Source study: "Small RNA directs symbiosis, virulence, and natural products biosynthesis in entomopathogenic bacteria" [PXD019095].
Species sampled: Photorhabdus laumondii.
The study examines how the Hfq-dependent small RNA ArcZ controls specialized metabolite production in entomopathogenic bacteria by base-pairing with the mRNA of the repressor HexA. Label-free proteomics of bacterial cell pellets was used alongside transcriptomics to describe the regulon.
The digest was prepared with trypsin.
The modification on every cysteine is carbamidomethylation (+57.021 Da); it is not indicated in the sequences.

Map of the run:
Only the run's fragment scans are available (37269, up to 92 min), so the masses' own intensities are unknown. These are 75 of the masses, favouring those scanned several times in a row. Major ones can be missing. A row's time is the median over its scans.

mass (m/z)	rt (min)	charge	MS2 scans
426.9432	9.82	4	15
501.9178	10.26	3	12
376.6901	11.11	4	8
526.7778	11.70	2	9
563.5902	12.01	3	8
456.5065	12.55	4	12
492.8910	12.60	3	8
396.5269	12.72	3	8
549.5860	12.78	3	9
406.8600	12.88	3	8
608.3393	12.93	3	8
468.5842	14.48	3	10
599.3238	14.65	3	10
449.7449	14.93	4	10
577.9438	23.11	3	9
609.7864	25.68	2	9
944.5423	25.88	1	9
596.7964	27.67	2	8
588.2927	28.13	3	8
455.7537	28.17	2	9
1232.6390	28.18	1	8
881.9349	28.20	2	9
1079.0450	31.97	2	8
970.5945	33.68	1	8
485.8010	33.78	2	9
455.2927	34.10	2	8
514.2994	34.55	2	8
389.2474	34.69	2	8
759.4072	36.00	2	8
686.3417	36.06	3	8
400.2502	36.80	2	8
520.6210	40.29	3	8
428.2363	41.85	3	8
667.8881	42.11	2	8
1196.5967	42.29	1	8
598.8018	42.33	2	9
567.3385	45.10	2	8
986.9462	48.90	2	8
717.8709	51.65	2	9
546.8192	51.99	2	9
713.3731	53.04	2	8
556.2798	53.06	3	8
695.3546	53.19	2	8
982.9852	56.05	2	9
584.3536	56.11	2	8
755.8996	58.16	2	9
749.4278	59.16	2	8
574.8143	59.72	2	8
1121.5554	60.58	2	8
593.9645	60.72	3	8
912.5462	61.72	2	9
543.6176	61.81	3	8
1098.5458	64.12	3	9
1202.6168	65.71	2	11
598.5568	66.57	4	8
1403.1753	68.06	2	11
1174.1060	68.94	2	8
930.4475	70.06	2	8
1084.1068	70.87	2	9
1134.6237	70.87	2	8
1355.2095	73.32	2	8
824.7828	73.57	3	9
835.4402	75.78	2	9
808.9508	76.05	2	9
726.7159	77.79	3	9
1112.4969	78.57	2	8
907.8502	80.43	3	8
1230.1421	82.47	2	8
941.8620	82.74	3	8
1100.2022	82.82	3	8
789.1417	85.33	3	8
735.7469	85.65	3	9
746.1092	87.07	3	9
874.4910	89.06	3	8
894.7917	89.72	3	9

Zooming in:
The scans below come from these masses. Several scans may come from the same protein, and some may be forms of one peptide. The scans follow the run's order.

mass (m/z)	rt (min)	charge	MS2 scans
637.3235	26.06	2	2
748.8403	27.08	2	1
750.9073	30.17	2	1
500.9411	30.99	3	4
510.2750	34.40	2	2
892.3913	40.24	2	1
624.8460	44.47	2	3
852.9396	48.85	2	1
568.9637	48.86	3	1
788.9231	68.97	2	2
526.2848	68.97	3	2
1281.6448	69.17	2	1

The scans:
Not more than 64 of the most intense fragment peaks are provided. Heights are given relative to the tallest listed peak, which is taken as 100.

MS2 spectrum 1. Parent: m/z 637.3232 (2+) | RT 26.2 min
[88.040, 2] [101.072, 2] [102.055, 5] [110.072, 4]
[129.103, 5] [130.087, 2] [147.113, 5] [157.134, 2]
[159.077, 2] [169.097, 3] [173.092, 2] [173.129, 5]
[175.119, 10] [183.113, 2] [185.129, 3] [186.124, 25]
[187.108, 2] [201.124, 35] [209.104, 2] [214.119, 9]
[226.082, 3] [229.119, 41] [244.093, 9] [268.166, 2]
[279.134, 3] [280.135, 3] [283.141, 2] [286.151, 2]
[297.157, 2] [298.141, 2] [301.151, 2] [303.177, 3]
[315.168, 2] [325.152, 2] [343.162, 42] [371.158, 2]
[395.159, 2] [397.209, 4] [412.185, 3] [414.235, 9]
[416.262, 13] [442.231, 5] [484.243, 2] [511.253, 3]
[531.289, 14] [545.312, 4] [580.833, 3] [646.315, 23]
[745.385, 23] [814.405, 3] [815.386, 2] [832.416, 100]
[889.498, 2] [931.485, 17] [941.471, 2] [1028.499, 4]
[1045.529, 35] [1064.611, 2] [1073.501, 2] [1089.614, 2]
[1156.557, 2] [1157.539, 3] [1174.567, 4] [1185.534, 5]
Matches:
- VENVSVDDLQR [0.99]
From: Heat shock protein HslJ (hslJ, A0A6L9JQ13)
Interpreted peaks:
[88.040, 2](Imm-D) [101.072, 2](Imm-Q) [102.055, 5](Imm-E) [110.072, 4](unassigned)
[129.103, 5](unassigned) [130.087, 2](unassigned) [147.113, 5](unassigned) [157.134, 2](unassigned)
[159.077, 2](unassigned) [169.097, 3](internal-VS-18) [173.092, 2](unassigned) [173.129, 5](unassigned)
[175.119, 10](y1) [183.113, 2](unassigned) [185.129, 3](unassigned) [186.124, 25](internal-NV-28)
[187.108, 2](internal-VS) [201.124, 35](a2) [209.104, 2](unassigned) [214.119, 9](internal-NV)
[226.082, 3](internal-EN-18) [229.119, 41](b2) [244.093, 9](internal-EN) [268.166, 2](unassigned)
[279.134, 3](unassigned) [280.135, 3](unassigned) [283.141, 2](internal-NVS-18) [286.151, 2](y2-17)
[297.157, 2](unassigned) [298.141, 2](unassigned) [301.151, 2](internal-NVS) [303.177, 3](y2)
[315.168, 2](a3) [325.152, 2](b3-18) [343.162, 42](b3) [371.158, 2](unassigned)
[395.159, 2](unassigned) [397.209, 4](unassigned) [412.185, 3](unassigned) [414.235, 9](a4)
[416.262, 13](y3) [442.231, 5](b4) [484.243, 2](unassigned) [511.253, 3](b5-18)
[531.289, 14](y4) [545.312, 4](unassigned) [580.833, 3](unassigned) [646.315, 23](y5)
[745.385, 23](y6) [814.405, 3](y7-18) [815.386, 2](y7-17) [832.416, 100](y7)
[889.498, 2](unassigned) [931.485, 17](y8) [941.471, 2](unassigned) [1028.499, 4](y9-17)
[1045.529, 35](y9) [1064.611, 2](unassigned) [1073.501, 2](unassigned) [1089.614, 2](unassigned)
[1156.557, 2](y10-18) [1157.539, 3](y10-17) [1174.567, 4](y10) [1185.534, 5](unassigned)

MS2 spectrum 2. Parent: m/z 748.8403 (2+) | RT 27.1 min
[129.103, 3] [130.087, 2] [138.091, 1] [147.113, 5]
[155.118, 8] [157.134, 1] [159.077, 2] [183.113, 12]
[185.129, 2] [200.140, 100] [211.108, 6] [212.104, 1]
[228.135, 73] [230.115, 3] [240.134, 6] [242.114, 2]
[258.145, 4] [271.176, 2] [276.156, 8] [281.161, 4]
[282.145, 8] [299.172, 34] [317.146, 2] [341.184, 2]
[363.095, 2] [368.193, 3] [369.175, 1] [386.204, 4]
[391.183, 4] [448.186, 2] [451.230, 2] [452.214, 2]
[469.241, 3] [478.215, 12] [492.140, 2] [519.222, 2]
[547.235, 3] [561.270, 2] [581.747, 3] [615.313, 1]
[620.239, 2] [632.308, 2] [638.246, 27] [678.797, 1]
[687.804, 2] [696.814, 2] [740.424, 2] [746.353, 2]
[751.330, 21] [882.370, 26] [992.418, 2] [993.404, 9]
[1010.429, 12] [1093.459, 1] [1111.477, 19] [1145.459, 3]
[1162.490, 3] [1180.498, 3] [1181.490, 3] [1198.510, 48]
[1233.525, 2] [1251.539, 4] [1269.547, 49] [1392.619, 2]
Matches:
- NLASTQMLCSDEK [0.99]
From: Heat shock protein HslJ (hslJ, A0A6L9JQ13)
Interpreted peaks:
[129.103, 3](y1-18) [130.087, 2](y1-17) [138.091, 1](unassigned) [147.113, 5](y1)
[155.118, 8](unassigned) [157.134, 1](internal-LA-28) [159.077, 2](internal-AS) [183.113, 12](unassigned)
[185.129, 2](internal-LA) [200.140, 100](a2) [211.108, 6](b2-17) [212.104, 1](internal-TQ-18)
[228.135, 73](b2) [230.115, 3](internal-TQ) [240.134, 6](unassigned) [242.114, 2](unassigned)
[258.145, 4](y2-18) [271.176, 2](a3) [276.156, 8](y2) [281.161, 4](b3-18)
[282.145, 8](b3-17) [299.172, 34](b3) [317.146, 2](internal-STQ) [341.184, 2](unassigned)
[363.095, 2](internal-CSD) [368.193, 3](b4-18) [369.175, 1](b4-17) [386.204, 4](b4)
[391.183, 4](y3) [448.186, 2](internal-STQM) [451.230, 2](unassigned) [452.214, 2](unassigned)
[469.241, 3](b5-18) [478.215, 12](y4) [492.140, 2](internal-CSDE) [519.222, 2](unassigned)
[547.235, 3](y9-18^2) [561.270, 2](unassigned) [581.747, 3](unassigned) [615.313, 1](b6)
[620.239, 2](y5-18) [632.308, 2](unassigned) [638.246, 27](y5) [678.797, 1](unassigned)
[687.804, 2](unassigned) [696.814, 2](unassigned) [740.424, 2](unassigned) [746.353, 2](b7)
[751.330, 21](y6) [882.370, 26](y7) [992.418, 2](y8-18) [993.404, 9](y8-17)
[1010.429, 12](y8) [1093.459, 1](y9-18) [1111.477, 19](y9) [1145.459, 3](unassigned)
[1162.490, 3](unassigned) [1180.498, 3](y10-18) [1181.490, 3](y10-17) [1198.510, 48](y10)
[1233.525, 2](unassigned) [1251.539, 4](y11-18) [1269.547, 49](y11) [1392.619, 2](unassigned)

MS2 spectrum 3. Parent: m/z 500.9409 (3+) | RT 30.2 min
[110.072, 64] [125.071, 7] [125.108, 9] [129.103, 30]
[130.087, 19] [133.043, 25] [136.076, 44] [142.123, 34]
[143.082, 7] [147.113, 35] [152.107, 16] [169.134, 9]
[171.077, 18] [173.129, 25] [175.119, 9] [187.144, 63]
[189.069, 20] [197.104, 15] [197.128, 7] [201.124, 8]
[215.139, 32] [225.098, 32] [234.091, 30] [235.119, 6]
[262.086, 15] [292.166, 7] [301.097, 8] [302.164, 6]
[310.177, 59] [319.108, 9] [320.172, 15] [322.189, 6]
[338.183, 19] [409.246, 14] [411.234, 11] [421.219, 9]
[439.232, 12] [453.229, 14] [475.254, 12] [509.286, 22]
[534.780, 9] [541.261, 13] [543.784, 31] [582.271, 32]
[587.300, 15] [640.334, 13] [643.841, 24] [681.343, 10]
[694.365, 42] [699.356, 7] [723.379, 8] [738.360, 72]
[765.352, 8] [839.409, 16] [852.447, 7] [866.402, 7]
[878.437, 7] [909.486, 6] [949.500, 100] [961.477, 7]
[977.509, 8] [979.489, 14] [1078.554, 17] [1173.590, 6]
Matches:
- LTLSHPDNTLVYK [0.99]
From: Heat shock protein HslJ (hslJ, A0A6L9JQ13)
Interpreted peaks:
[110.072, 64](Imm-H) [125.071, 7](unassigned) [125.108, 9](unassigned) [129.103, 30](y1-18)
[130.087, 19](y1-17) [133.043, 25](unassigned) [136.076, 44](Imm-Y) [142.123, 34](unassigned)
[143.082, 7](unassigned) [147.113, 35](y1) [152.107, 16](unassigned) [169.134, 9](unassigned)
[171.077, 18](unassigned) [173.129, 25](internal-LS-28) [175.119, 9](unassigned) [187.144, 63](a2)
[189.069, 20](unassigned) [197.104, 15](internal-SH-28) [197.128, 7](b2-18) [201.124, 8](internal-LS)
[215.139, 32](b2) [225.098, 32](internal-SH) [234.091, 30](unassigned) [235.119, 6](internal-HP)
[262.086, 15](unassigned) [292.166, 7](y2-18) [301.097, 8](unassigned) [302.164, 6](unassigned)
[310.177, 59](y2) [319.108, 9](unassigned) [320.172, 15](internal-LSH-18) [322.189, 6](unassigned)
[338.183, 19](internal-LSH) [409.246, 14](y3) [411.234, 11](unassigned) [421.219, 9](unassigned)
[439.232, 12](internal-TLSH) [453.229, 14](unassigned) [475.254, 12](y8^2) [509.286, 22](unassigned)
[534.780, 9](y9-18^2) [541.261, 13](internal-PDNTL) [543.784, 31](y9^2) [582.271, 32](unassigned)
[587.300, 15](y10^2) [640.334, 13](internal-PDNTLV) [643.841, 24](y11^2) [681.343, 10](unassigned)
[694.365, 42](y12^2) [699.356, 7](unassigned) [723.379, 8](unassigned) [738.360, 72](unassigned)
[765.352, 8](unassigned) [839.409, 16](unassigned) [852.447, 7](y7) [866.402, 7](unassigned)
[878.437, 7](b8) [909.486, 6](unassigned) [949.500, 100](y8) [961.477, 7](b9-18)
[977.509, 8](unassigned) [979.489, 14](b9) [1078.554, 17](unassigned) [1173.590, 6](y10)

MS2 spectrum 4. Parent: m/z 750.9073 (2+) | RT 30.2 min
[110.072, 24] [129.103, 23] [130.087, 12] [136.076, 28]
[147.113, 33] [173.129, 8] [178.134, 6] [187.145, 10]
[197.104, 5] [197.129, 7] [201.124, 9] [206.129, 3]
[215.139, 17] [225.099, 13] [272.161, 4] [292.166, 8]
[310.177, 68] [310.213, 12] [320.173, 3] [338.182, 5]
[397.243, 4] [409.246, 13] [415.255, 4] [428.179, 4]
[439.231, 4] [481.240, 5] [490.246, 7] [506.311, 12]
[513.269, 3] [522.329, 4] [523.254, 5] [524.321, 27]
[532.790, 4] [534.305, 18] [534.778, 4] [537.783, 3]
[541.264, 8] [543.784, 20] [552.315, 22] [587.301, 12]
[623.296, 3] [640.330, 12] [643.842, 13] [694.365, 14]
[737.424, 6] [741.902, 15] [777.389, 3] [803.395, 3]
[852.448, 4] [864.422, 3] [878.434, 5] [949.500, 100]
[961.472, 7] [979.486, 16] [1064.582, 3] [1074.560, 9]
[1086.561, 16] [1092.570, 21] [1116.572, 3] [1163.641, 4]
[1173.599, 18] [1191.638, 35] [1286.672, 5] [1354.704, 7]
Same neutral mass as scan 3, at another charge and at about the same time. The peaks in common include scan 3's y3, y7, y8, y9^2, y10, y10^2, y11^2 and y12^2.
Matches:
- LTLSHPDNTLVYK [0.99]
From: Heat shock protein HslJ (hslJ, A0A6L9JQ13)
Interpreted peaks:
[110.072, 24](Imm-H) [129.103, 23](y1-18) [130.087, 12](y1-17) [136.076, 28](Imm-Y)
[147.113, 33](y1) [173.129, 8](internal-LS-28) [178.134, 6](unassigned) [187.145, 10](a2)
[197.104, 5](internal-SH-28) [197.129, 7](b2-18) [201.124, 9](internal-LS) [206.129, 3](unassigned)
[215.139, 17](b2) [225.099, 13](internal-SH) [272.161, 4](unassigned) [292.166, 8](y2-18)
[310.177, 68](y2) [310.213, 12](b3-18) [320.173, 3](internal-LSH-18) [338.182, 5](internal-LSH)
[397.243, 4](b4-18) [409.246, 13](y3) [415.255, 4](b4) [428.179, 4](internal-PDNT)
[439.231, 4](internal-TLSH) [481.240, 5](b9-18^2) [490.246, 7](b9^2) [506.311, 12](unassigned)
[513.269, 3](unassigned) [522.329, 4](y4) [523.254, 5](unassigned) [524.321, 27](a5)
[532.790, 4](unassigned) [534.305, 18](b5-18) [534.778, 4](y9-18^2) [537.783, 3](b10-18^2)
[541.264, 8](internal-PDNTL) [543.784, 20](y9^2) [552.315, 22](b5) [587.301, 12](y10^2)
[623.296, 3](unassigned) [640.330, 12](internal-PDNTLV) [643.842, 13](y11^2) [694.365, 14](y12^2)
[737.424, 6](y6) [741.902, 15](p-18^2) [777.389, 3](unassigned) [803.395, 3](unassigned)
[852.448, 4](y7) [864.422, 3](unassigned) [878.434, 5](b8) [949.500, 100](y8)
[961.472, 7](b9-18) [979.486, 16](b9) [1064.582, 3](a10) [1074.560, 9](b10-18)
[1086.561, 16](y9) [1092.570, 21](b10) [1116.572, 3](unassigned) [1163.641, 4](a11)
[1173.599, 18](y10) [1191.638, 35](b11) [1286.672, 5](y11) [1354.704, 7](b12)

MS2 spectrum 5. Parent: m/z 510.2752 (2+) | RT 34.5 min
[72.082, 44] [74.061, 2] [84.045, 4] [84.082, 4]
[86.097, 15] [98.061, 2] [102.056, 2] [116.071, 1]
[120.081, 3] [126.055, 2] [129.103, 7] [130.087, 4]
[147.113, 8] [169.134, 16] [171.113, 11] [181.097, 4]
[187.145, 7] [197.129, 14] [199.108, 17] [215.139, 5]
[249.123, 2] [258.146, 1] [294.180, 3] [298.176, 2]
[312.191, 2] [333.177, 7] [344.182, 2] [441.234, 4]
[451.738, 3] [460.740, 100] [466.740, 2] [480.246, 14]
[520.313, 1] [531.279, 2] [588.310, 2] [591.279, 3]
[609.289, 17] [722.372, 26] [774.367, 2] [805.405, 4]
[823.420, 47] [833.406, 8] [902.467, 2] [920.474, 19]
Matches:
- VPTIEFGEK [0.99]
From: Heat shock protein HslJ (hslJ, A0A6L9JQ13)
Interpreted peaks:
[72.082, 44](Imm-V) [74.061, 2](Imm-T) [84.045, 4](Imm-E-18) [84.082, 4](Imm-K-17)
[86.097, 15](Imm-L/I) [98.061, 2](unassigned) [102.056, 2](Imm-E) [116.071, 1](unassigned)
[120.081, 3](Imm-F) [126.055, 2](unassigned) [129.103, 7](y1-18) [130.087, 4](y1-17)
[147.113, 8](y1) [169.134, 16](a2) [171.113, 11](internal-PT-28) [181.097, 4](internal-PT-18)
[187.145, 7](internal-TI-28) [197.129, 14](b2) [199.108, 17](internal-PT) [215.139, 5](internal-TI)
[249.123, 2](unassigned) [258.146, 1](y2-18) [294.180, 3](internal-PTI-18) [298.176, 2](b3)
[312.191, 2](internal-PTI) [333.177, 7](y3) [344.182, 2](internal-TIE) [441.234, 4](internal-PTIE)
[451.738, 3](y8-18^2) [460.740, 100](y8^2) [466.740, 2](unassigned) [480.246, 14](y4)
[520.313, 1](unassigned) [531.279, 2](unassigned) [588.310, 2](internal-PTIEF) [591.279, 3](y5-18)
[609.289, 17](y5) [722.372, 26](y6) [774.367, 2](unassigned) [805.405, 4](y7-18)
[823.420, 47](y7) [833.406, 8](unassigned) [902.467, 2](y8-18) [920.474, 19](y8)

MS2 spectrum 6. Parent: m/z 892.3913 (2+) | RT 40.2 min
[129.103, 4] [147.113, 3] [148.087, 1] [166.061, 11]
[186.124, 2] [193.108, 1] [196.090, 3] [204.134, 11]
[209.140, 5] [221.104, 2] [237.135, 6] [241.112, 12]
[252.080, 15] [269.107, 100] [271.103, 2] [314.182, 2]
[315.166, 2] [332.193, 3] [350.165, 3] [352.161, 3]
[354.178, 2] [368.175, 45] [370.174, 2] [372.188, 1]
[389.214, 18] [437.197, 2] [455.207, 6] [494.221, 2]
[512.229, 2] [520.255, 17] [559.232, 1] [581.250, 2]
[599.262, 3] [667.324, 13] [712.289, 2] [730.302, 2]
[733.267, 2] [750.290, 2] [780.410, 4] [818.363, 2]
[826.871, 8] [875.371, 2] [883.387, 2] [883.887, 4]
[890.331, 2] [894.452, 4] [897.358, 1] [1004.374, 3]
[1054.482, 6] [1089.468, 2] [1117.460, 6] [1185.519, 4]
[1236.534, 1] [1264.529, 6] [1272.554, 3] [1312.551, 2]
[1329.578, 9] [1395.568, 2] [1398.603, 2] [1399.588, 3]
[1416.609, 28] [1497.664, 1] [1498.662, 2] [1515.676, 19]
Matches:
- MHVSGSMCNLFMGQGK [0.99]
From: Heat shock protein HslJ (hslJ, A0A6L9JQ13)
Interpreted peaks:
[129.103, 4](y1-18) [147.113, 3](y1) [148.087, 1](unassigned) [166.061, 11](unassigned)
[186.124, 2](y2-18) [193.108, 1](unassigned) [196.090, 3](unassigned) [204.134, 11](y2)
[209.140, 5](internal-HV-28) [221.104, 2](unassigned) [237.135, 6](internal-HV) [241.112, 12](a2)
[252.080, 15](unassigned) [269.107, 100](b2) [271.103, 2](unassigned) [314.182, 2](y3-18)
[315.166, 2](y3-17) [332.193, 3](y3) [350.165, 3](b3-18) [352.161, 3](unassigned)
[354.178, 2](unassigned) [368.175, 45](b3) [370.174, 2](unassigned) [372.188, 1](y4-17)
[389.214, 18](y4) [437.197, 2](b4-18) [455.207, 6](b4) [494.221, 2](b5-18)
[512.229, 2](b5) [520.255, 17](y5) [559.232, 1](b10^2) [581.250, 2](b6-18)
[599.262, 3](b6) [667.324, 13](y6) [712.289, 2](b7-18) [730.302, 2](b7)
[733.267, 2](unassigned) [750.290, 2](unassigned) [780.410, 4](y7) [818.363, 2](y15-17^2)
[826.871, 8](y15^2) [875.371, 2](unassigned) [883.387, 2](p-18^2) [883.887, 4](p-18^2 M+1)
[890.331, 2](b8) [894.452, 4](y8) [897.358, 1](unassigned) [1004.374, 3](b9)
[1054.482, 6](y9) [1089.468, 2](a10) [1117.460, 6](b10) [1185.519, 4](y10)
[1236.534, 1](a11) [1264.529, 6](b11) [1272.554, 3](y11) [1312.551, 2](y12-17)
[1329.578, 9](y12) [1395.568, 2](b12) [1398.603, 2](y13-18) [1399.588, 3](y13-17)
[1416.609, 28](y13) [1497.664, 1](y14-18) [1498.662, 2](y14-17) [1515.676, 19](y14)

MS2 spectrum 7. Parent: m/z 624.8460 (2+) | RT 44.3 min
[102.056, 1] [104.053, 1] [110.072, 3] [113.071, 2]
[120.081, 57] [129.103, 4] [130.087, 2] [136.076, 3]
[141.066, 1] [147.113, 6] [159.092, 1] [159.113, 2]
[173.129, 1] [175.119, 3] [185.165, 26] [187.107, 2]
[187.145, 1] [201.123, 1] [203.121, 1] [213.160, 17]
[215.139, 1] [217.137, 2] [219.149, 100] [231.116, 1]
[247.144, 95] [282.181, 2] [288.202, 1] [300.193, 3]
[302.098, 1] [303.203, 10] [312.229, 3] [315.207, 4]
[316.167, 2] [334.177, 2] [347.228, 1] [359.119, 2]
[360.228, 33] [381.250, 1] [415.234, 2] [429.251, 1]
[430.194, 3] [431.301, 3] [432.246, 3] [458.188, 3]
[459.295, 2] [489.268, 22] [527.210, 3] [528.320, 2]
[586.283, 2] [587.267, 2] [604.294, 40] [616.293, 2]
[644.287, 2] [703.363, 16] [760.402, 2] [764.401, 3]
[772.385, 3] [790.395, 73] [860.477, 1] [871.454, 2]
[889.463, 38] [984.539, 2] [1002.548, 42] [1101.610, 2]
Matches:
- FVLVSVN[+0.9840]GEGVK [0.99]
From: Heat shock protein HslJ (hslJ, A0A6L9JQ13)
Interpreted peaks:
[102.056, 1](Imm-E) [104.053, 1](unassigned) [110.072, 3](unassigned) [113.071, 2](unassigned)
[120.081, 57](Imm-F) [129.103, 4](y1-18) [130.087, 2](y1-17) [136.076, 3](unassigned)
[141.066, 1](unassigned) [147.113, 6](y1) [159.092, 1](unassigned) [159.113, 2](internal-VS-28)
[173.129, 1](unassigned) [175.119, 3](unassigned) [185.165, 26](internal-VL-28) [187.107, 2](internal-VS)
[187.145, 1](unassigned) [201.123, 1](unassigned) [203.121, 1](unassigned) [213.160, 17](internal-VL)
[215.139, 1](unassigned) [217.137, 2](unassigned) [219.149, 100](a2) [231.116, 1](unassigned)
[247.144, 95](b2) [282.181, 2](internal-LVS-18) [288.202, 1](unassigned) [300.193, 3](internal-LVS)
[302.098, 1](internal-N[+0.9840]GE) [303.203, 10](y3) [312.229, 3](internal-VLV) [315.207, 4](unassigned)
[316.167, 2](unassigned) [334.177, 2](unassigned) [347.228, 1](unassigned) [359.119, 2](internal-N[+0.9840]GEG)
[360.228, 33](b3) [381.250, 1](unassigned) [415.234, 2](unassigned) [429.251, 1](unassigned)
[430.194, 3](unassigned) [431.301, 3](a4) [432.246, 3](y4) [458.188, 3](unassigned)
[459.295, 2](b4) [489.268, 22](y5) [527.210, 3](unassigned) [528.320, 2](b5-18)
[586.283, 2](y6-18) [587.267, 2](y6-17) [604.294, 40](y6) [616.293, 2](unassigned)
[644.287, 2](unassigned) [703.363, 16](y7) [760.402, 2](unassigned) [764.401, 3](unassigned)
[772.385, 3](y8-18) [790.395, 73](y8) [860.477, 1](unassigned) [871.454, 2](y9-18)
[889.463, 38](y9) [984.539, 2](y10-18) [1002.548, 42](y10) [1101.610, 2](y11)

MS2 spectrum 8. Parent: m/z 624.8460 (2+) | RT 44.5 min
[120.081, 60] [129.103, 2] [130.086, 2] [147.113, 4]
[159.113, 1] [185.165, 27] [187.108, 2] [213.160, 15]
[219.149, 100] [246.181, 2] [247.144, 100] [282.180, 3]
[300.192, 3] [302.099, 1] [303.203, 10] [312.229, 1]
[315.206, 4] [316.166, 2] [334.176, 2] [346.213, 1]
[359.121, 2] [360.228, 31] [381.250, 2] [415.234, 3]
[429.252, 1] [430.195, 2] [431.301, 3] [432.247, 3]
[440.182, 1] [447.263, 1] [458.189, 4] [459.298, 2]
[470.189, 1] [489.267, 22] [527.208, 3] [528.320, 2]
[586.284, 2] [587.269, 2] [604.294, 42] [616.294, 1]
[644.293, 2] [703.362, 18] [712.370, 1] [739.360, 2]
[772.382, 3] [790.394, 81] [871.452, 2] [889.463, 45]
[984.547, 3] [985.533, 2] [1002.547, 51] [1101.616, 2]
Same precursor as scan 7 and at about the same time. The peaks in common include scan 7's y4, y5, y6, y7, y8, y9, y10 and y11.
Matches:
- FVLVSVN[+0.9840]GEGVK [0.99]
From: Heat shock protein HslJ (hslJ, A0A6L9JQ13)
Interpreted peaks:
[120.081, 60](Imm-F) [129.103, 2](y1-18) [130.086, 2](y1-17) [147.113, 4](y1)
[159.113, 1](internal-VS-28) [185.165, 27](internal-VL-28) [187.108, 2](internal-VS) [213.160, 15](internal-VL)
[219.149, 100](a2) [246.181, 2](y2) [247.144, 100](b2) [282.180, 3](internal-LVS-18)
[300.192, 3](internal-LVS) [302.099, 1](internal-N[+0.9840]GE) [303.203, 10](y3) [312.229, 1](internal-VLV)
[315.206, 4](unassigned) [316.166, 2](unassigned) [334.176, 2](unassigned) [346.213, 1](unassigned)
[359.121, 2](internal-N[+0.9840]GEG) [360.228, 31](b3) [381.250, 2](unassigned) [415.234, 3](unassigned)
[429.252, 1](unassigned) [430.195, 2](unassigned) [431.301, 3](a4) [432.247, 3](y4)
[440.182, 1](unassigned) [447.263, 1](unassigned) [458.189, 4](unassigned) [459.298, 2](b4)
[470.189, 1](unassigned) [489.267, 22](y5) [527.208, 3](unassigned) [528.320, 2](b5-18)
[586.284, 2](y6-18) [587.269, 2](y6-17) [604.294, 42](y6) [616.294, 1](unassigned)
[644.293, 2](unassigned) [703.362, 18](y7) [712.370, 1](unassigned) [739.360, 2](unassigned)
[772.382, 3](y8-18) [790.394, 81](y8) [871.452, 2](y9-18) [889.463, 45](y9)
[984.547, 3](unassigned) [985.533, 2](unassigned) [1002.547, 51](y10) [1101.616, 2](y11)

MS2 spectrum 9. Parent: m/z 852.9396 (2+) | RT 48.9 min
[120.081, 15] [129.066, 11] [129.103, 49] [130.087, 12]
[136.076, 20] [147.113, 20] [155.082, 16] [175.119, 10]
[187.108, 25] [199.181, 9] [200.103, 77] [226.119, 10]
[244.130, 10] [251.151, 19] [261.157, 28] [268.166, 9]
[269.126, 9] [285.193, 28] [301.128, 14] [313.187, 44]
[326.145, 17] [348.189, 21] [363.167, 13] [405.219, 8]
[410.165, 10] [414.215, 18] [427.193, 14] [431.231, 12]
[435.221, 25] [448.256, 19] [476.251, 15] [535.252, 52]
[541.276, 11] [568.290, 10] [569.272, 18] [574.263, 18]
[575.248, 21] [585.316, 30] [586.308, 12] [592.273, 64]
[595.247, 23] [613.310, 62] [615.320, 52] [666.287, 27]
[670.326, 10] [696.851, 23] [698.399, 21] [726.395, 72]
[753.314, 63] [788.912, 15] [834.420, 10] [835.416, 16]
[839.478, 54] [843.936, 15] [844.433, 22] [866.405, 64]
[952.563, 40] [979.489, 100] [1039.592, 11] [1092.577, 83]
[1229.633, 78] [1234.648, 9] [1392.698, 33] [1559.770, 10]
Matches:
- GAALYHLLLSACSSNK [0.99]
From: Uncharacterized protein (GPY51_00520, A0A6L9JH66)
Interpreted peaks:
[120.081, 15](unassigned) [129.066, 11](b2) [129.103, 49](y1-18) [130.087, 12](y1-17)
[136.076, 20](Imm-Y) [147.113, 20](y1) [155.082, 16](unassigned) [175.119, 10](unassigned)
[187.108, 25](unassigned) [199.181, 9](unassigned) [200.103, 77](b3) [226.119, 10](unassigned)
[244.130, 10](y2-17) [251.151, 19](internal-HL) [261.157, 28](y2) [268.166, 9](unassigned)
[269.126, 9](unassigned) [285.193, 28](a4) [301.128, 14](internal-YH) [313.187, 44](b4)
[326.145, 17](unassigned) [348.189, 21](y3) [363.167, 13](unassigned) [405.219, 8](unassigned)
[410.165, 10](unassigned) [414.215, 18](internal-LYH) [427.193, 14](unassigned) [431.231, 12](unassigned)
[435.221, 25](y4) [448.256, 19](a5) [476.251, 15](b5) [535.252, 52](unassigned)
[541.276, 11](unassigned) [568.290, 10](unassigned) [569.272, 18](unassigned) [574.263, 18](unassigned)
[575.248, 21](unassigned) [585.316, 30](a6) [586.308, 12](unassigned) [592.273, 64](unassigned)
[595.247, 23](y5) [613.310, 62](b6) [615.320, 52](y11^2) [666.287, 27](y6)
[670.326, 10](unassigned) [696.851, 23](y12^2) [698.399, 21](a7) [726.395, 72](b7)
[753.314, 63](y7) [788.912, 15](y14^2) [834.420, 10](unassigned) [835.416, 16](unassigned)
[839.478, 54](b8) [843.936, 15](p-18^2) [844.433, 22](p-17^2) [866.405, 64](y8)
[952.563, 40](b9) [979.489, 100](y9) [1039.592, 11](b10) [1092.577, 83](y10)
[1229.633, 78](y11) [1234.648, 9](unassigned) [1392.698, 33](y12) [1559.770, 10](unassigned)

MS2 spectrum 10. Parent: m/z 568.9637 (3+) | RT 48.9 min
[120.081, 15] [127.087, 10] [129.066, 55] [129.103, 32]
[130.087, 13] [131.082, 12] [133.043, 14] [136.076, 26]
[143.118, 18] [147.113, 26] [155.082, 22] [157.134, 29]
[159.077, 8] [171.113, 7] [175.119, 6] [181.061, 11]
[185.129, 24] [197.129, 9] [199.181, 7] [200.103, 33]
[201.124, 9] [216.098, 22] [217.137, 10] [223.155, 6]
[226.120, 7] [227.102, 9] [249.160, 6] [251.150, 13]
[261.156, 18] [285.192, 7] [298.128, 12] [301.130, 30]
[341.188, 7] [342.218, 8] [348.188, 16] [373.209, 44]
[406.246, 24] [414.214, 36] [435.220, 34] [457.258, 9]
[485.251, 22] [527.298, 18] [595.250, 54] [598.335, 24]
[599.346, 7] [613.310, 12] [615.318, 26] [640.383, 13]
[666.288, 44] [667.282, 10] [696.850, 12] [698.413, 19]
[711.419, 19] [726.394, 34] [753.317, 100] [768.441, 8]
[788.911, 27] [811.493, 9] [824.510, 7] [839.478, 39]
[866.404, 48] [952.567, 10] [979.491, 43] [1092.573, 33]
Same neutral mass as scan 9, in a different charge state and at about the same time. Shared peaks include scan 9's y6, y7, y8, y9, y10, y11^2, y12^2 and y14^2.
Matches:
- GAALYHLLLSACSSNK [0.99]
From: Uncharacterized protein (GPY51_00520, A0A6L9JH66)
Interpreted peaks:
[120.081, 15](unassigned) [127.087, 10](unassigned) [129.066, 55](b2) [129.103, 32](y1-18)
[130.087, 13](y1-17) [131.082, 12](y2^2) [133.043, 14](Imm-C(cam)) [136.076, 26](Imm-Y)
[143.118, 18](unassigned) [147.113, 26](y1) [155.082, 22](unassigned) [157.134, 29](internal-AL-28)
[159.077, 8](internal-SA) [171.113, 7](unassigned) [175.119, 6](unassigned) [181.061, 11](unassigned)
[185.129, 24](internal-AL) [197.129, 9](unassigned) [199.181, 7](unassigned) [200.103, 33](b3)
[201.124, 9](internal-LS) [216.098, 22](unassigned) [217.137, 10](unassigned) [223.155, 6](internal-HL-28)
[226.120, 7](unassigned) [227.102, 9](unassigned) [249.160, 6](unassigned) [251.150, 13](internal-HL)
[261.156, 18](y2) [285.192, 7](unassigned) [298.128, 12](y5^2) [301.130, 30](internal-YH)
[341.188, 7](unassigned) [342.218, 8](unassigned) [348.188, 16](y3) [373.209, 44](unassigned)
[406.246, 24](unassigned) [414.214, 36](internal-LYH) [435.220, 34](y4) [457.258, 9](unassigned)
[485.251, 22](internal-ALYH) [527.298, 18](internal-LYHL) [595.250, 54](y5) [598.335, 24](unassigned)
[599.346, 7](unassigned) [613.310, 12](b6) [615.318, 26](y11^2) [640.383, 13](unassigned)
[666.288, 44](y6) [667.282, 10](y6 M+1) [696.850, 12](y12^2) [698.413, 19](unassigned)
[711.419, 19](unassigned) [726.394, 34](b7) [753.317, 100](y7) [768.441, 8](unassigned)
[788.911, 27](y14^2) [811.493, 9](a8) [824.510, 7](unassigned) [839.478, 39](b8)
[866.404, 48](y8) [952.567, 10](b9) [979.491, 43](y9) [1092.573, 33](y10)

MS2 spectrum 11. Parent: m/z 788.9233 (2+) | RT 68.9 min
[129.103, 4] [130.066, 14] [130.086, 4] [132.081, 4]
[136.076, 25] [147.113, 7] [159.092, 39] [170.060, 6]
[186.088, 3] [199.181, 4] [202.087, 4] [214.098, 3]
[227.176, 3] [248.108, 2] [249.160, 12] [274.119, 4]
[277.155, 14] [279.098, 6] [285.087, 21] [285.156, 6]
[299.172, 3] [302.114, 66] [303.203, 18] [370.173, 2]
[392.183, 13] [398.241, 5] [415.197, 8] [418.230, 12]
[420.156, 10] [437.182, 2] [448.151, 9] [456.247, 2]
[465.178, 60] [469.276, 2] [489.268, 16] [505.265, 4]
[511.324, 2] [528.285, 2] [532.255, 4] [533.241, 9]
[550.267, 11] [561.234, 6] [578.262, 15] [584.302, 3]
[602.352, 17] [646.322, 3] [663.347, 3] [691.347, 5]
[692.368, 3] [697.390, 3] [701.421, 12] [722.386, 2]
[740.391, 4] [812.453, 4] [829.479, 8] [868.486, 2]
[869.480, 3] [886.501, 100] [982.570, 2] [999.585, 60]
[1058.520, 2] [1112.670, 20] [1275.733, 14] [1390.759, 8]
Matches:
- WDYLIGQVLADGVK [0.99]
From: Heat shock protein HslJ (hslJ, A0A6L9JQ13)
Interpreted peaks:
[129.103, 4](y1-18) [130.066, 14](unassigned) [130.086, 4](y1-17) [132.081, 4](unassigned)
[136.076, 25](Imm-Y) [147.113, 7](y1) [159.092, 39](Imm-W) [170.060, 6](unassigned)
[186.088, 3](internal-GQ) [199.181, 4](internal-LI-28) [202.087, 4](unassigned) [214.098, 3](unassigned)
[227.176, 3](internal-LI) [248.108, 2](unassigned) [249.160, 12](internal-YL-28) [274.119, 4](a2)
[277.155, 14](internal-YL) [279.098, 6](internal-DY) [285.087, 21](unassigned) [285.156, 6](internal-GQV)
[299.172, 3](internal-IGQ) [302.114, 66](b2) [303.203, 18](y3) [370.173, 2](unassigned)
[392.183, 13](internal-DYL) [398.241, 5](internal-IGQV) [415.197, 8](unassigned) [418.230, 12](y4)
[420.156, 10](unassigned) [437.182, 2](a3) [448.151, 9](unassigned) [456.247, 2](unassigned)
[465.178, 60](b3) [469.276, 2](unassigned) [489.268, 16](y5) [505.265, 4](internal-DYLI)
[511.324, 2](unassigned) [528.285, 2](unassigned) [532.255, 4](unassigned) [533.241, 9](unassigned)
[550.267, 11](a4) [561.234, 6](unassigned) [578.262, 15](b4) [584.302, 3](unassigned)
[602.352, 17](y6) [646.322, 3](unassigned) [663.347, 3](a5) [691.347, 5](b5)
[692.368, 3](unassigned) [697.390, 3](unassigned) [701.421, 12](y7) [722.386, 2](unassigned)
[740.391, 4](unassigned) [812.453, 4](y8-17) [829.479, 8](y8) [868.486, 2](y9-18)
[869.480, 3](y9-17) [886.501, 100](y9) [982.570, 2](unassigned) [999.585, 60](y10)
[1058.520, 2](unassigned) [1112.670, 20](y11) [1275.733, 14](y12) [1390.759, 8](y13)

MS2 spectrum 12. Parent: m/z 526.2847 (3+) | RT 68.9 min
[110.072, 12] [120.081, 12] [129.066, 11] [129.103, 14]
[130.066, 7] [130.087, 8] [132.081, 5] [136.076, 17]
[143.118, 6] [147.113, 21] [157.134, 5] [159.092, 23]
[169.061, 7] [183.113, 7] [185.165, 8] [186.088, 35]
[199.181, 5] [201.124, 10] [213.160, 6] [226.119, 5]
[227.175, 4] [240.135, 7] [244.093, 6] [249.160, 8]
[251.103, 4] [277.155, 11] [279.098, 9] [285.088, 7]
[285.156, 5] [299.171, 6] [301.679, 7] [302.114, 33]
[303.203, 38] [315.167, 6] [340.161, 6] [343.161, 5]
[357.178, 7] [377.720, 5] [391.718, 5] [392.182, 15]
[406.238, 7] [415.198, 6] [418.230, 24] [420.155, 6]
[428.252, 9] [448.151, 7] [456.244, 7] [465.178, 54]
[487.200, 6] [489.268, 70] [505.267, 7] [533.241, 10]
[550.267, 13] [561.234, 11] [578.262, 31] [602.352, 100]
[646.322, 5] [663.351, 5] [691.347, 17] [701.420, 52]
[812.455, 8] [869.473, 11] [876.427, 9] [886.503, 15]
The same neutral mass as scan 11, in a different charge state and at about the same time. The peaks in common include that scan's b5, y1, y3, y4, y5, y6, y7 and y9.
Matches:
- WDYLIGQVLADGVK [0.99]
From: Heat shock protein HslJ (hslJ, A0A6L9JQ13)
Interpreted peaks:
[110.072, 12](unassigned) [120.081, 12](unassigned) [129.066, 11](unassigned) [129.103, 14](y1-18)
[130.066, 7](unassigned) [130.087, 8](y1-17) [132.081, 5](unassigned) [136.076, 17](Imm-Y)
[143.118, 6](unassigned) [147.113, 21](y1) [157.134, 5](unassigned) [159.092, 23](Imm-W)
[169.061, 7](unassigned) [183.113, 7](unassigned) [185.165, 8](internal-VL-28) [186.088, 35](internal-GQ)
[199.181, 5](internal-LI-28) [201.124, 10](unassigned) [213.160, 6](internal-VL) [226.119, 5](unassigned)
[227.175, 4](internal-LI) [240.135, 7](unassigned) [244.093, 6](internal-ADG) [249.160, 8](internal-YL-28)
[251.103, 4](internal-DY-28) [277.155, 11](internal-YL) [279.098, 9](internal-DY) [285.088, 7](unassigned)
[285.156, 5](internal-GQV) [299.171, 6](internal-IGQ) [301.679, 7](y6^2) [302.114, 33](b2)
[303.203, 38](y3) [315.167, 6](unassigned) [340.161, 6](unassigned) [343.161, 5](internal-ADGV)
[357.178, 7](internal-LADG) [377.720, 5](unassigned) [391.718, 5](unassigned) [392.182, 15](internal-DYL)
[406.238, 7](y8-18^2) [415.198, 6](unassigned) [418.230, 24](y4) [420.155, 6](unassigned)
[428.252, 9](unassigned) [448.151, 7](unassigned) [456.244, 7](unassigned) [465.178, 54](b3)
[487.200, 6](unassigned) [489.268, 70](y5) [505.267, 7](internal-DYLI) [533.241, 10](unassigned)
[550.267, 13](a4) [561.234, 11](unassigned) [578.262, 31](b4) [602.352, 100](y6)
[646.322, 5](unassigned) [663.351, 5](a5) [691.347, 17](b5) [701.420, 52](y7)
[812.455, 8](y8-17) [869.473, 11](y9-17) [876.427, 9](b7) [886.503, 15](y9)

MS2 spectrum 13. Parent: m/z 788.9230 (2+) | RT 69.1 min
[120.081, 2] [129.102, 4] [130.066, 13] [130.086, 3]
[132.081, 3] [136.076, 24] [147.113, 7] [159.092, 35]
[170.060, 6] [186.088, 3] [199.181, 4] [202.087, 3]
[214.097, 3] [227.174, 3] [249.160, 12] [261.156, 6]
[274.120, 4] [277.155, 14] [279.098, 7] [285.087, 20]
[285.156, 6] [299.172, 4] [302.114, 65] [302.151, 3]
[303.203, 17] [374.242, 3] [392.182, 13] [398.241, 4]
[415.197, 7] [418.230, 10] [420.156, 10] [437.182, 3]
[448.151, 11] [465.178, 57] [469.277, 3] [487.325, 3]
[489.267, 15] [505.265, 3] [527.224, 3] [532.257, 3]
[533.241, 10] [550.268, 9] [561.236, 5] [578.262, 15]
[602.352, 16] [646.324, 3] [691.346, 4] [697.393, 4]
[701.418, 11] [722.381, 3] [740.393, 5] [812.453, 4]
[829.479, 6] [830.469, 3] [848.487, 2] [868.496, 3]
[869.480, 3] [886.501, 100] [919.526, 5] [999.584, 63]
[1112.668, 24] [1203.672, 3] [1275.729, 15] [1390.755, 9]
Same precursor as scan 11 and at about the same time. Recurring here: that scan's y6, y7, y8, y9, y10, y11, y12 and y13.
Matches:
- WDYLIGQVLADGVK [0.99]
From: Heat shock protein HslJ (hslJ, A0A6L9JQ13)
Interpreted peaks:
[120.081, 2](unassigned) [129.102, 4](y1-18) [130.066, 13](unassigned) [130.086, 3](y1-17)
[132.081, 3](unassigned) [136.076, 24](Imm-Y) [147.113, 7](y1) [159.092, 35](Imm-W)
[170.060, 6](unassigned) [186.088, 3](internal-GQ) [199.181, 4](internal-LI-28) [202.087, 3](unassigned)
[214.097, 3](unassigned) [227.174, 3](internal-LI) [249.160, 12](internal-YL-28) [261.156, 6](unassigned)
[274.120, 4](a2) [277.155, 14](internal-YL) [279.098, 7](internal-DY) [285.087, 20](unassigned)
[285.156, 6](internal-GQV) [299.172, 4](internal-IGQ) [302.114, 65](b2) [302.151, 3](unassigned)
[303.203, 17](y3) [374.242, 3](unassigned) [392.182, 13](internal-DYL) [398.241, 4](internal-IGQV)
[415.197, 7](unassigned) [418.230, 10](y4) [420.156, 10](unassigned) [437.182, 3](a3)
[448.151, 11](unassigned) [465.178, 57](b3) [469.277, 3](unassigned) [487.325, 3](unassigned)
[489.267, 15](y5) [505.265, 3](internal-DYLI) [527.224, 3](unassigned) [532.257, 3](unassigned)
[533.241, 10](unassigned) [550.268, 9](a4) [561.236, 5](unassigned) [578.262, 15](b4)
[602.352, 16](y6) [646.324, 3](unassigned) [691.346, 4](b5) [697.393, 4](unassigned)
[701.418, 11](y7) [722.381, 3](unassigned) [740.393, 5](unassigned) [812.453, 4](y8-17)
[829.479, 6](y8) [830.469, 3](y8 M+1) [848.487, 2](unassigned) [868.496, 3](y9-18)
[869.480, 3](y9-17) [886.501, 100](y9) [919.526, 5](unassigned) [999.584, 63](y10)
[1112.668, 24](y11) [1203.672, 3](unassigned) [1275.729, 15](y12) [1390.755, 9](y13)

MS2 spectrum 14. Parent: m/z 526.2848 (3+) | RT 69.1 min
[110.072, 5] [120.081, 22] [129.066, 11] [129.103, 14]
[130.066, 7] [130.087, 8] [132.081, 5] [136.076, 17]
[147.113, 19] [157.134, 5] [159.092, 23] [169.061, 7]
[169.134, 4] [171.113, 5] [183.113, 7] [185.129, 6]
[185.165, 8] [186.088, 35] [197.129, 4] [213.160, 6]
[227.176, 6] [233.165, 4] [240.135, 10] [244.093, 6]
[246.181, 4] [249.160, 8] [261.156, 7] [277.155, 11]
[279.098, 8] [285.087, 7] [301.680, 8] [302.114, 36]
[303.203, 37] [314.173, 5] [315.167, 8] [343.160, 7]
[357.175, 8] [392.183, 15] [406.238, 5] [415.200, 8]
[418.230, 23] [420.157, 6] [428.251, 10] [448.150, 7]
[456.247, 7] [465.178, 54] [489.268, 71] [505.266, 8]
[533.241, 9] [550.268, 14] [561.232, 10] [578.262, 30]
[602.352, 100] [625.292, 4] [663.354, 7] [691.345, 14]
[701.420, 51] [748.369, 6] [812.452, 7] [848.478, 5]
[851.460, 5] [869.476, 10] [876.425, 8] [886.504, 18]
The same precursor as scan 12 and at about the same time. The peaks in common include scan 12's y1, y3, y4, y5, y6, y6^2, y7 and y9.
Matches:
- WDYLIGQVLADGVK [0.99]
From: Heat shock protein HslJ (hslJ, A0A6L9JQ13)
Interpreted peaks:
[110.072, 5](unassigned) [120.081, 22](unassigned) [129.066, 11](unassigned) [129.103, 14](y1-18)
[130.066, 7](unassigned) [130.087, 8](y1-17) [132.081, 5](unassigned) [136.076, 17](Imm-Y)
[147.113, 19](y1) [157.134, 5](internal-LA-28) [159.092, 23](Imm-W) [169.061, 7](unassigned)
[169.134, 4](unassigned) [171.113, 5](internal-IG) [183.113, 7](unassigned) [185.129, 6](internal-LA)
[185.165, 8](internal-VL-28) [186.088, 35](internal-GQ) [197.129, 4](unassigned) [213.160, 6](internal-VL)
[227.176, 6](internal-LI) [233.165, 4](unassigned) [240.135, 10](unassigned) [244.093, 6](internal-ADG)
[246.181, 4](y2) [249.160, 8](internal-YL-28) [261.156, 7](unassigned) [277.155, 11](internal-YL)
[279.098, 8](internal-DY) [285.087, 7](unassigned) [301.680, 8](y6^2) [302.114, 36](b2)
[303.203, 37](y3) [314.173, 5](unassigned) [315.167, 8](unassigned) [343.160, 7](internal-ADGV)
[357.175, 8](internal-LADG) [392.183, 15](internal-DYL) [406.238, 5](y8-18^2) [415.200, 8](unassigned)
[418.230, 23](y4) [420.157, 6](unassigned) [428.251, 10](unassigned) [448.150, 7](unassigned)
[456.247, 7](unassigned) [465.178, 54](b3) [489.268, 71](y5) [505.266, 8](internal-DYLI)
[533.241, 9](unassigned) [550.268, 14](a4) [561.232, 10](unassigned) [578.262, 30](b4)
[602.352, 100](y6) [625.292, 4](unassigned) [663.354, 7](a5) [691.345, 14](b5)
[701.420, 51](y7) [748.369, 6](b6) [812.452, 7](y8-17) [848.478, 5](unassigned)
[851.460, 5](unassigned) [869.476, 10](y9-17) [876.425, 8](b7) [886.504, 18](y9)

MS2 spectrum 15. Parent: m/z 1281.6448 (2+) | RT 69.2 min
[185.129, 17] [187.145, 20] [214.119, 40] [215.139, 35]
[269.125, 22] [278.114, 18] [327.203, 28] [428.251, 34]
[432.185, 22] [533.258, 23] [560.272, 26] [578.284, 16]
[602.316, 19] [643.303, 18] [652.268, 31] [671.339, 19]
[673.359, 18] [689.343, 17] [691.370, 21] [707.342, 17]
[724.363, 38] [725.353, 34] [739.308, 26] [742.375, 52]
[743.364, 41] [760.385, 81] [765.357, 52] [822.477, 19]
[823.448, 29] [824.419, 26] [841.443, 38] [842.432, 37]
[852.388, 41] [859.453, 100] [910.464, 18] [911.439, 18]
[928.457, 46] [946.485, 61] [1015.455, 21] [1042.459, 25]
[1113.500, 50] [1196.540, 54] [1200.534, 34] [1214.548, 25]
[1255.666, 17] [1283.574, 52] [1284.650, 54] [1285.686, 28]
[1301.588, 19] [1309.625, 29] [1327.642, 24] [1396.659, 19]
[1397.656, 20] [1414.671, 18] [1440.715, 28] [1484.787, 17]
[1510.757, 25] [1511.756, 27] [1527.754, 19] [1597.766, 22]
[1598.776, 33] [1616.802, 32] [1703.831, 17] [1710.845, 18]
Matches:
- VNITSSSAVSPGGYNYIYNATLLAS [0.90]
From: Uncharacterized protein (GPY51_00520, A0A6L9JH66)
Interpreted peaks:
[185.129, 17](unassigned) [187.145, 20](unassigned) [214.119, 40](b2) [215.139, 35](unassigned)
[269.125, 22](unassigned) [278.114, 18](internal-GGY) [327.203, 28](b3) [428.251, 34](b4)
[432.185, 22](unassigned) [533.258, 23](unassigned) [560.272, 26](unassigned) [578.284, 16](unassigned)
[602.316, 19](b6) [643.303, 18](unassigned) [652.268, 31](internal-PGGYNY) [671.339, 19](b7-18)
[673.359, 18](unassigned) [689.343, 17](b7) [691.370, 21](unassigned) [707.342, 17](unassigned)
[724.363, 38](unassigned) [725.353, 34](unassigned) [739.308, 26](unassigned) [742.375, 52](b8-18)
[743.364, 41](b8-17) [760.385, 81](b8) [765.357, 52](unassigned) [822.477, 19](unassigned)
[823.448, 29](unassigned) [824.419, 26](unassigned) [841.443, 38](b9-18) [842.432, 37](b9-17)
[852.388, 41](unassigned) [859.453, 100](b9) [910.464, 18](unassigned) [911.439, 18](unassigned)
[928.457, 46](unassigned) [946.485, 61](b10) [1015.455, 21](unassigned) [1042.459, 25](unassigned)
[1113.500, 50](unassigned) [1196.540, 54](unassigned) [1200.534, 34](unassigned) [1214.548, 25](unassigned)
[1255.666, 17](unassigned) [1283.574, 52](unassigned) [1284.650, 54](unassigned) [1285.686, 28](unassigned)
[1301.588, 19](unassigned) [1309.625, 29](unassigned) [1327.642, 24](unassigned) [1396.659, 19](unassigned)
[1397.656, 20](unassigned) [1414.671, 18](unassigned) [1440.715, 28](unassigned) [1484.787, 17](unassigned)
[1510.757, 25](unassigned) [1511.756, 27](unassigned) [1527.754, 19](unassigned) [1597.766, 22](b16)
[1598.776, 33](y15-18) [1616.802, 32](y15) [1703.831, 17](y16) [1710.845, 18](b17)

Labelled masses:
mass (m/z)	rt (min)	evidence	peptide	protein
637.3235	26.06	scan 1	VENVSVDDLQR	hslJ
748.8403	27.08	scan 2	NLASTQMLCSDEK	hslJ
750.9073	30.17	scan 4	LTLSHPDNTLVYK	hslJ
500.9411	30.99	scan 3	LTLSHPDNTLVYK	hslJ
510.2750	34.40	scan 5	VPTIEFGEK	hslJ
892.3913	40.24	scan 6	MHVSGSMCNLFMGQGK	hslJ
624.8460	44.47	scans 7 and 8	FVLVSVN[+0.9840]GEGVK	hslJ
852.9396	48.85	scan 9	GAALYHLLLSACSSNK	Uncharacterized protein (A0A6L9JH66)
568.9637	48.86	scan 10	GAALYHLLLSACSSNK	Uncharacterized protein (A0A6L9JH66)
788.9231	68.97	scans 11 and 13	WDYLIGQVLADGVK	hslJ
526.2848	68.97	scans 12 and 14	WDYLIGQVLADGVK	hslJ
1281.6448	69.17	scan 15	VNITSSSAVSPGGYNYIYNATLLAS	Uncharacterized protein (A0A6L9JH66)

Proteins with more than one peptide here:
- Scans 1, 2, 3, 4, 5, 6, 7, 8, 11, 12, 13 and 14: 7 peptides of Heat shock protein HslJ (hslJ, A0A6L9JQ13). These scans cover residues 22-32, 35-46, 52-76, 86-98, 102-115 and 123-135 of its 137 residues.
- Scans 9, 10 and 15: 2 peptides of Uncharacterized protein (GPY51_00520, A0A6L9JH66). These scans cover residues 71-86 and 88-112 of its 112 residues.